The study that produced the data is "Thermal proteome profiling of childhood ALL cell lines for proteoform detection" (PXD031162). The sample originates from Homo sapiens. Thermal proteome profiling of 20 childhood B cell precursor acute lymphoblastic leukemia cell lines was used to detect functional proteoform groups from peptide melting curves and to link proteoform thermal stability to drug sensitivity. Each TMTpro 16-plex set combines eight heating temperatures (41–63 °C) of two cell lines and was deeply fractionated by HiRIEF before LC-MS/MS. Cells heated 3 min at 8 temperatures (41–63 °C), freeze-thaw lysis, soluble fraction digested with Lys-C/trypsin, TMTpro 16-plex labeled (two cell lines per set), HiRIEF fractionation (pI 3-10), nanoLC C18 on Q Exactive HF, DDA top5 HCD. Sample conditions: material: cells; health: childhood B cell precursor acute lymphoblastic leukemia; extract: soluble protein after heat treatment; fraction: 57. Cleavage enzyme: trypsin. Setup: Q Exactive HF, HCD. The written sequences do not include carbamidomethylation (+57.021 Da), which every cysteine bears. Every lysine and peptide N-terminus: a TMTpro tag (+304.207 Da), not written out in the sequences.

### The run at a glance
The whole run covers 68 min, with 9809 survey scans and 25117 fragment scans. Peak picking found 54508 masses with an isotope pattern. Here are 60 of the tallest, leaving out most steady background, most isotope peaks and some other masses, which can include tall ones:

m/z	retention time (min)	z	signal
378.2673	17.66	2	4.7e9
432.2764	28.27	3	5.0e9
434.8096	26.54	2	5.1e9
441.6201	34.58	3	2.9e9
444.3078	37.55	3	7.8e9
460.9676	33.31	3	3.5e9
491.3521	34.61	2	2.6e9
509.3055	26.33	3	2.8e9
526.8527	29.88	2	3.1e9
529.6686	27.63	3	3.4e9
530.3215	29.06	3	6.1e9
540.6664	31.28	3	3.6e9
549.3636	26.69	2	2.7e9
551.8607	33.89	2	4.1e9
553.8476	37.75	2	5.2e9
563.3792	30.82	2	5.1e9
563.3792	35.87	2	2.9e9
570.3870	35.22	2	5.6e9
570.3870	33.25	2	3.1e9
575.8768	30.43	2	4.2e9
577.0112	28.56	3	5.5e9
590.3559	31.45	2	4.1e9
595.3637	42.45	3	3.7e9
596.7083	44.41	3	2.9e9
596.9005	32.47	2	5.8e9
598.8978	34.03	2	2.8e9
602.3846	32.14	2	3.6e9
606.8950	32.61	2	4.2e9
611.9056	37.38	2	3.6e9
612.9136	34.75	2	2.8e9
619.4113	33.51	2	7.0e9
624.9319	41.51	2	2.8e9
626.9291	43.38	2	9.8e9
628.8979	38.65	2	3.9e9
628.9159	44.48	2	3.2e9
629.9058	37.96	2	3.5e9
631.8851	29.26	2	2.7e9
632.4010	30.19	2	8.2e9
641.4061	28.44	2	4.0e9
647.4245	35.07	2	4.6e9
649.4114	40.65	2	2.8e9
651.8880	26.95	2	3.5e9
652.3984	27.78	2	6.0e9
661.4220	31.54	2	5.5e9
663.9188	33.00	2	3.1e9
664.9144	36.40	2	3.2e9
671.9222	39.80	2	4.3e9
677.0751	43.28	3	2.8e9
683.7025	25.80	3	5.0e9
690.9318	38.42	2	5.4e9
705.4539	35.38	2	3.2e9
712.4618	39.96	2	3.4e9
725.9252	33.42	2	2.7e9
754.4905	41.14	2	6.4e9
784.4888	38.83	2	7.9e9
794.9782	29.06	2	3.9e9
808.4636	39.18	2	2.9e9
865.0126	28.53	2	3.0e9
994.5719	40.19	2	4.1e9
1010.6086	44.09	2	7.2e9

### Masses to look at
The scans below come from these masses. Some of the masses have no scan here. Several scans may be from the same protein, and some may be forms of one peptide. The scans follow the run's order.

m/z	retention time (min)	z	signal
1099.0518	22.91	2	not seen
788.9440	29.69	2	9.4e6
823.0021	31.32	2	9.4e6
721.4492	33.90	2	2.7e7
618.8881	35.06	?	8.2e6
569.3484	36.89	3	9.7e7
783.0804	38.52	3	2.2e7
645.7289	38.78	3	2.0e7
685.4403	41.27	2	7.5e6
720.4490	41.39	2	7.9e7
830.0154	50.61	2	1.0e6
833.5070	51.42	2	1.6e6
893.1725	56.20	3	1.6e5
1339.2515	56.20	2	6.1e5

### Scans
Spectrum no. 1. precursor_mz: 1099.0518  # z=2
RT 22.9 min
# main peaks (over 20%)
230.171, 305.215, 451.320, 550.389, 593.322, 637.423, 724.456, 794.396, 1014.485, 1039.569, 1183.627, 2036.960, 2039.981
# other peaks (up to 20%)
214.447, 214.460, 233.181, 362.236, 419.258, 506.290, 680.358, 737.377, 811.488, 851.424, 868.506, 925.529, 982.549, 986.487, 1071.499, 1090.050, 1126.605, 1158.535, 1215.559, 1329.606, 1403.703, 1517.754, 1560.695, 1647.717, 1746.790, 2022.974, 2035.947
Matched peaks: intact tag at 305.215 | b1 at 362.236 | b2 at 419.258 | y1 at 451.320 | b3 at 506.290 | y2 at 550.389 | b4 at 593.322 | y3 at 637.423 | b5 at 680.358 | y4 at 724.456 | b6 at 737.377 | b7 at 794.396 | y5 at 811.488 | b8 at 851.424 | y6 at 868.506 | y7 at 925.529 | y8 at 982.549 | a9 at 986.487 | b9 at 1014.485 | y9 at 1039.569 | b10 at 1071.499 | parent-H2O²⁺ at 1090.050 | y10 at 1126.605 | b11 at 1158.535 | y11 at 1183.627 | b12 at 1215.559 | b14 at 1329.606 | y13 at 1403.703 | y15 at 1517.754 | b17 at 1560.695 | b18 at 1647.717 | b19 at 1746.790
Proposed peptide: GGSSSGGGYGSGGGGSSSVK
ID confidence: very strong, 99%
Other candidates: none in contention

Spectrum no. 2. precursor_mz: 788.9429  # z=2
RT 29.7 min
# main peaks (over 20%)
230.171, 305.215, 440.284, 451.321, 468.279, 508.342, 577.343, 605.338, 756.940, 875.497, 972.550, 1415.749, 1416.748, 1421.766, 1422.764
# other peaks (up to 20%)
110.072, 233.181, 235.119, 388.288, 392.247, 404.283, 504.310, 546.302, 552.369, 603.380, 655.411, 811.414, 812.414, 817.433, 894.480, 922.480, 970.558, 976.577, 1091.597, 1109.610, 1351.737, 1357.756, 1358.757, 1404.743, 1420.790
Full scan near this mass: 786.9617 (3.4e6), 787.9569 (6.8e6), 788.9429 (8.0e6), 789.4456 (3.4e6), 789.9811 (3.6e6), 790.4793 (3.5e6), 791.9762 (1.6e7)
Matched peaks: imm. H at 110.072 | int(HP) at 235.119 | intact tag at 305.215 | a1 at 440.284 | y1 at 451.321 | b1 at 468.279 | y2 at 508.342 | a2 at 577.343 | b2 at 605.338 | y3 at 655.411 | y5 at 875.497 | a5 at 894.480 | b5 at 922.480 | y6 at 972.550 | y7 at 1109.610
Proposed peptide: YHPGYFGK
ID confidence: very strong, 99%
Other candidates: none in contention

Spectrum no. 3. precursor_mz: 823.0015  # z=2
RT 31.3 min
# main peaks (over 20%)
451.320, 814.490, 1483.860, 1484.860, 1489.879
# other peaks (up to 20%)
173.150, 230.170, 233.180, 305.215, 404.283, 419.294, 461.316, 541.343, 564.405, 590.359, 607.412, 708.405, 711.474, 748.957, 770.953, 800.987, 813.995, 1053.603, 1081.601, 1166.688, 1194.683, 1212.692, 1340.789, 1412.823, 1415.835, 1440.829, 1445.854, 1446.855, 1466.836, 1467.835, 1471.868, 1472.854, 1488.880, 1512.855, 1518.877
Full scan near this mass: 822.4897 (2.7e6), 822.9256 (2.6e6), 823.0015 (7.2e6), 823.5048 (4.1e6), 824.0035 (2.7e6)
Matched peaks: intact tag at 305.215 | y1 at 451.320 | b1 at 461.316 | y2 at 564.405 | b2 at 590.359 | y3 at 711.474 | parent-H2O²⁺ at 813.995 | parent-NH3²⁺ at 814.490 | a7 at 1053.603 | b7 at 1081.601 | a8 at 1166.688 | b8 at 1194.683
Proposed peptide: RETAATFLK
ID confidence: very strong, 99%
Other candidates: none in contention

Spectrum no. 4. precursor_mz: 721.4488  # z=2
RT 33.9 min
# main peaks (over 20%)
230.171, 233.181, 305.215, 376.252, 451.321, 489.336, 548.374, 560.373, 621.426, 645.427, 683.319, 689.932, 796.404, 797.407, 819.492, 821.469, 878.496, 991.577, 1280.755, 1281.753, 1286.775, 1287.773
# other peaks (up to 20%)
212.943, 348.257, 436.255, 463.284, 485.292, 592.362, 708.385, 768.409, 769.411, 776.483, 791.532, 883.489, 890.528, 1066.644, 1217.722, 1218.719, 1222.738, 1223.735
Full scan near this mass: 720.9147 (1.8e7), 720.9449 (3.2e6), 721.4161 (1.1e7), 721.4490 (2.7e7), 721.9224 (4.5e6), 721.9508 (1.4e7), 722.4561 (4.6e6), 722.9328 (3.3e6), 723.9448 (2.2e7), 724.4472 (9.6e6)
Matched peaks: intact tag at 305.215 | a1 at 348.257 | b1 at 376.252 | y1 at 451.321 | b2 at 463.284 | y3 at 621.426 | b5 at 708.385 | y5 at 791.532 | b6 at 821.469 | b7 at 878.496 | b8 at 991.577 | y8 at 1066.644
Proposed peptide: ASTSGLGIK
ID confidence: very strong, 99%
Other candidates: none in contention

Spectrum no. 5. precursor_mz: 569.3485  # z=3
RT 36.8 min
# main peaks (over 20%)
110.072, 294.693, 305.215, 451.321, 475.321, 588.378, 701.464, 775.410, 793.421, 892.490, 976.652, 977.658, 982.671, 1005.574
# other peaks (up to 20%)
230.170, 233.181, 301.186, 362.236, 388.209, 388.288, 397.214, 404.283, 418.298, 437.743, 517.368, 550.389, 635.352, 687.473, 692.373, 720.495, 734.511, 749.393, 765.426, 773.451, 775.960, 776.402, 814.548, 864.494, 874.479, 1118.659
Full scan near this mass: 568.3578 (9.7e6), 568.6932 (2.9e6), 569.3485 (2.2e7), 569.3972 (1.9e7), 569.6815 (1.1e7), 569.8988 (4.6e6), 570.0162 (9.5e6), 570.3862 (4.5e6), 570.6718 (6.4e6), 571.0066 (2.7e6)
Matched peaks: imm. H at 110.072 | y2²⁺ at 294.693 | intact tag at 305.215 | b1 at 362.236 | y1 at 451.321 | b2 at 475.321 | y2 at 588.378 | b3 at 635.352 | b4 at 692.373 | y3 at 701.464 | a5 at 765.426 | b5-H2O at 775.410 | b5 at 793.421 | y4 at 814.548 | a6 at 864.494 | b6-H2O at 874.479 | b6 at 892.490 | b7 at 1005.574 | b8 at 1118.659
Proposed peptide: GLCGTVLIHK
ID confidence: very strong, 99%
Other candidates: none in contention

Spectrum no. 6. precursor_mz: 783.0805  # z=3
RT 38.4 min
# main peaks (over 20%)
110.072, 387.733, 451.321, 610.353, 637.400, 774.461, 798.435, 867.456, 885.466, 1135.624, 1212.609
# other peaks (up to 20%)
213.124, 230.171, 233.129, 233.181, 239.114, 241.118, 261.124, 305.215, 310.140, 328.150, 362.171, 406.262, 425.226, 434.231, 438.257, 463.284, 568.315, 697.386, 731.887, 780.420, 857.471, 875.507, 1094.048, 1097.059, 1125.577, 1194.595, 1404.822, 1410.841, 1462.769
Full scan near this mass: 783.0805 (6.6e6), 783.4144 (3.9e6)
Matched peaks: imm. H at 110.072 | int(PE(+14.02)-CO) at 213.124 | int(PY-CO) at 233.129 | int(TH) at 239.114 | int(PE(+14.02)) at 241.118 | int(PY) at 261.124 | intact tag at 305.215 | int(SPE(+14.02)-H2O) at 310.140 | int(SPE(+14.02)) at 328.150 | int(PYT) at 362.171 | y3²⁺ at 387.733 | b1 at 406.262 | y4²⁺ at 438.257 | y1 at 451.321 | b2 at 463.284 | y6²⁺ at 568.315 | b3 at 610.353 | y2 at 637.400 | b4 at 697.386 | y9²⁺ at 731.887 | y3 at 774.461 | b5-H2O at 780.420 | b5 at 798.435 | a6 at 857.471 | b6-H2O at 867.456 | y4 at 875.507 | b6 at 885.466 | b8 at 1125.577 | y6 at 1135.624 | b9-H2O at 1194.595 | b9 at 1212.609 | y9 at 1462.769
Proposed peptide: TGFSTSPE(+14.02)SPYTHWK
ID confidence: strong, 90%
Other candidates: none in contention

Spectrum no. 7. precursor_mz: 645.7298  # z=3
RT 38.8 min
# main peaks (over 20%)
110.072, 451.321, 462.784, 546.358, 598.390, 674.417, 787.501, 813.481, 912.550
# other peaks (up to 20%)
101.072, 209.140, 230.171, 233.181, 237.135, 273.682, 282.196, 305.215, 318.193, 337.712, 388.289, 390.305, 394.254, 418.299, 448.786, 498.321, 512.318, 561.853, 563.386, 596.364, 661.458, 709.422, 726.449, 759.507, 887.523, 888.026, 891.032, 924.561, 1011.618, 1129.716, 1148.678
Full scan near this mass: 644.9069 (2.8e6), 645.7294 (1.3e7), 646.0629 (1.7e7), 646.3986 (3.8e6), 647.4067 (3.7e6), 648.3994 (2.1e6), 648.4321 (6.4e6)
Matched peaks: imm. Q at 101.072 | imm. H at 110.072 | int(HV-CO) at 209.140 | int(HV) at 237.135 | intact tag at 305.215 | a1 at 390.305 | b1 at 418.299 | y1 at 451.321 | b5²⁺ at 462.784 | b6²⁺ at 512.318 | b2 at 546.358 | b7²⁺ at 561.853 | b8-H2O²⁺ at 596.364 | y2 at 598.390 | b3 at 674.417 | y3-NH3 at 709.422 | y3 at 726.449 | a4 at 759.507 | b4 at 787.501 | y4 at 813.481 | y5 at 912.550 | b5 at 924.561 | y6 at 1011.618 | y7 at 1148.678
Proposed peptide: IQQIHVVSQFK
ID confidence: very strong, 99%
Other candidates: none in contention

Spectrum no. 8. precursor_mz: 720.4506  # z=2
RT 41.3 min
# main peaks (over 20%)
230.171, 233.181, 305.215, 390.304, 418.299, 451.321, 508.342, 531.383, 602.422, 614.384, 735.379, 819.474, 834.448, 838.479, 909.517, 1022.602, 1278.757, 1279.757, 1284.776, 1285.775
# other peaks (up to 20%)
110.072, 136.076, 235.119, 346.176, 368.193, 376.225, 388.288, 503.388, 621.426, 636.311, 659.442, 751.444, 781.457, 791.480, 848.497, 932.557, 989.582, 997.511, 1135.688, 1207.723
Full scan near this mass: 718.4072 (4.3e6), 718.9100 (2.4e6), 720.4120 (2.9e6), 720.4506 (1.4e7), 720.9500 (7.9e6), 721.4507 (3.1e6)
Matched peaks: intact tag at 305.215 | a1 at 390.304 | b1 at 418.299 | y1 at 451.321 | a2 at 503.388 | y2 at 508.342 | b2 at 531.383 | b3 at 602.422 | y3 at 621.426 | b4 at 659.442 | y4 at 781.457 | a5 at 791.480 | b5 at 819.474 | y5 at 838.479 | y6 at 909.517 | b6 at 932.557 | b7 at 989.582 | y7 at 1022.602
Proposed peptide: LIAGCIGK
ID confidence: very strong, 99%
Other candidates: none in contention

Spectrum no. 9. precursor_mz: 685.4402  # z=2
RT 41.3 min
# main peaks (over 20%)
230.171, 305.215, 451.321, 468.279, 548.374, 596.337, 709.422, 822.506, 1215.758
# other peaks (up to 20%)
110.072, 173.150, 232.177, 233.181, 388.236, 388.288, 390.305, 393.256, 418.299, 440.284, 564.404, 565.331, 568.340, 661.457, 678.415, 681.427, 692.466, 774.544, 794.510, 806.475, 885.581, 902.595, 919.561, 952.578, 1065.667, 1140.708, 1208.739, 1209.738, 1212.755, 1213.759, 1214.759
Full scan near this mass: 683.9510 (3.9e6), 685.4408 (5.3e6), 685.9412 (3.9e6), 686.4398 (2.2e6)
Matched peaks: intact tag at 305.215 | y1 at 451.321 | y2 at 548.374 | y3-NH3 at 678.415 | a5 at 794.510 | b5 at 822.506 | b6 at 919.561
Proposed peptide: VIASFPK
ID confidence: very weak, 20%
Other candidates: IVASFPK (very weak, 10%)
These differ by one swap of neighbours.

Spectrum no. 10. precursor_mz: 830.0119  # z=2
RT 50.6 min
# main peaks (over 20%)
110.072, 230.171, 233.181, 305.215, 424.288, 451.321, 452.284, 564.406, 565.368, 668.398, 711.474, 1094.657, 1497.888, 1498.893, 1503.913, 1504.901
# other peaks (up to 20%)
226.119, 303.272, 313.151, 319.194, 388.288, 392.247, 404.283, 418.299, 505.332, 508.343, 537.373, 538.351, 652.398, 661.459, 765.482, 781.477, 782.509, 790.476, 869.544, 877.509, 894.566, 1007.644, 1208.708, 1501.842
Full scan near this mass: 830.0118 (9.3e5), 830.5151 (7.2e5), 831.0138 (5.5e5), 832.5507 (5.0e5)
Matched peaks: int(PQ) at 226.119 | intact tag at 305.215 | int(PQS) at 313.151 | a1 at 424.288 | y1 at 451.321 | b1 at 452.284 | a2 at 537.373 | y2 at 564.406 | b2 at 565.368 | y3 at 711.474 | y4-NH3 at 765.482 | y4 at 782.509 | b4 at 790.476 | y5 at 869.544 | b5 at 877.509 | y7 at 1094.657 | b8 at 1208.708
Proposed peptide: FLPQSAFLK
ID confidence: very strong, 99%
Other candidates: none in contention

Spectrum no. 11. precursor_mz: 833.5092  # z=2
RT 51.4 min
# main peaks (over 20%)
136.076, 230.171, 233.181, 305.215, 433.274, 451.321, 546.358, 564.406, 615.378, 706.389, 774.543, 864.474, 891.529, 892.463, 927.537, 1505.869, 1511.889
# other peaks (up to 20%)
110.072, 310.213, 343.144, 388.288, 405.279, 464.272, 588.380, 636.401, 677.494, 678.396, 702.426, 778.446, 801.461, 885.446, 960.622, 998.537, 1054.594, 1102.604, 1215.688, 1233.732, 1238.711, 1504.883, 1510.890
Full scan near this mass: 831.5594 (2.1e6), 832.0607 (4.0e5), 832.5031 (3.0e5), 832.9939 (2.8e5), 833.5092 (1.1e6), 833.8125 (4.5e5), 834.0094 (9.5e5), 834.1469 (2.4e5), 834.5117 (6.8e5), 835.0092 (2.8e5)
Matched peaks: intact tag at 305.215 | a1 at 405.279 | b1 at 433.274 | y1 at 451.321 | b2 at 546.358 | y2 at 564.406 | y3 at 677.494 | a3 at 678.396 | b3 at 706.389 | y4 at 774.543 | a4 at 864.474 | b4 at 892.463 | y5 at 960.622 | b6 at 1102.604 | b7 at 1215.688 | y7 at 1233.732
Proposed peptide: QLCWPLLK
ID confidence: very strong, 99%
Other candidates: none in contention

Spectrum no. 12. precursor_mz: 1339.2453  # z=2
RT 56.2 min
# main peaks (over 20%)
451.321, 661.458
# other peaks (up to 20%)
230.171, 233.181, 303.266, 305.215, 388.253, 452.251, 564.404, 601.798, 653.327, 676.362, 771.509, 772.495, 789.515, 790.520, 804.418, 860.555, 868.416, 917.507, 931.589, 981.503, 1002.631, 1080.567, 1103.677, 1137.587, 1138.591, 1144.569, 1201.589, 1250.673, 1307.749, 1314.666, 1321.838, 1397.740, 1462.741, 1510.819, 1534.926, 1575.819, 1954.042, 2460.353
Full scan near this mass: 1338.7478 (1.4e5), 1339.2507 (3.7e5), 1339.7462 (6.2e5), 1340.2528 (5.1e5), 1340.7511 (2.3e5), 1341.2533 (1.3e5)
Matched peaks: intact tag at 305.215 | y1 at 451.321 | b1 at 452.251 | y2 at 564.404 | b4 at 653.327 | y3 at 661.458 | b5-CH4SO at 676.362 | y4-H2O at 771.509 | y4-NH3 at 772.495 | y4 at 789.515 | b7-CH4SO at 804.418 | y5 at 860.555 | b7 at 868.416 | b8-CH4SO at 917.507 | y6 at 931.589 | b8 at 981.503 | y7 at 1002.631 | b9-CH4SO at 1080.567 | y8 at 1103.677 | b10-CH4SO at 1137.587 | b10-CH4SO+i at 1138.591 | b9 at 1144.569 | b10 at 1201.589 | b11-CH4SO at 1250.673 | b11 at 1314.666 | b12-CH4SO at 1397.740 | b13-CH4SO at 1510.819
Proposed peptide: M(+15.99)GGSSGALYGLFLTAAAQPLK
ID confidence: very strong, 99%
Other candidates: none in contention

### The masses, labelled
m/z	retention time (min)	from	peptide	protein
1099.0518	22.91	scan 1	GGSSSGGGYGSGGGGSSSVK	KRT2 (or a close relative), a contaminant
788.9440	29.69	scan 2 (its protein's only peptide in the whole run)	YHPGYFGK	RPL27A (rests on one peptide)
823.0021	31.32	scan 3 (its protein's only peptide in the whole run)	RETAATFLK	NPLOC4 (rests on one peptide)
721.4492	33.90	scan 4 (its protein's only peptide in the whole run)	ASTSGLGIK	SETDB1 (rests on one peptide)
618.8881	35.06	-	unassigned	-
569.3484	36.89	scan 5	GLCGTVLIHK	TKFC
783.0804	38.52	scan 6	TGFSTSPE(+14.02)SPYTHWK	PRMT1
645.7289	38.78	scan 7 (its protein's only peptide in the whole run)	IQQIHVVSQFK	VPS39 (rests on one peptide)
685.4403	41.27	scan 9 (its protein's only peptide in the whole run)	VIASFPK (only a guess)	RAB36, if the peptide is right (rests on one peptide)
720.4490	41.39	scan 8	LIAGCIGK	XPO5
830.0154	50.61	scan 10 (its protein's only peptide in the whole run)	FLPQSAFLK	LIPA (rests on one peptide)
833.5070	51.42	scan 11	QLCWPLLK	XPO5
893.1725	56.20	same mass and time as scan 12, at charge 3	M(+15.99)GGSSGALYGLFLTAAAQPLK	TKFC
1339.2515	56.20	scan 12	M(+15.99)GGSSGALYGLFLTAAAQPLK	TKFC

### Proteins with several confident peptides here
- Scans 5 and 12: 2 peptides of Triokinase/FMN cyclase (TKFC, Q3LXA3). These scans cover residues 153-162 and 443-463 of its 575 residues.
- Scans 8 and 11: 2 peptides of Exportin-5 (XPO5, Q9HAV4). These scans cover residues 1050-1057 and 1153-1160 of its 1204 residues.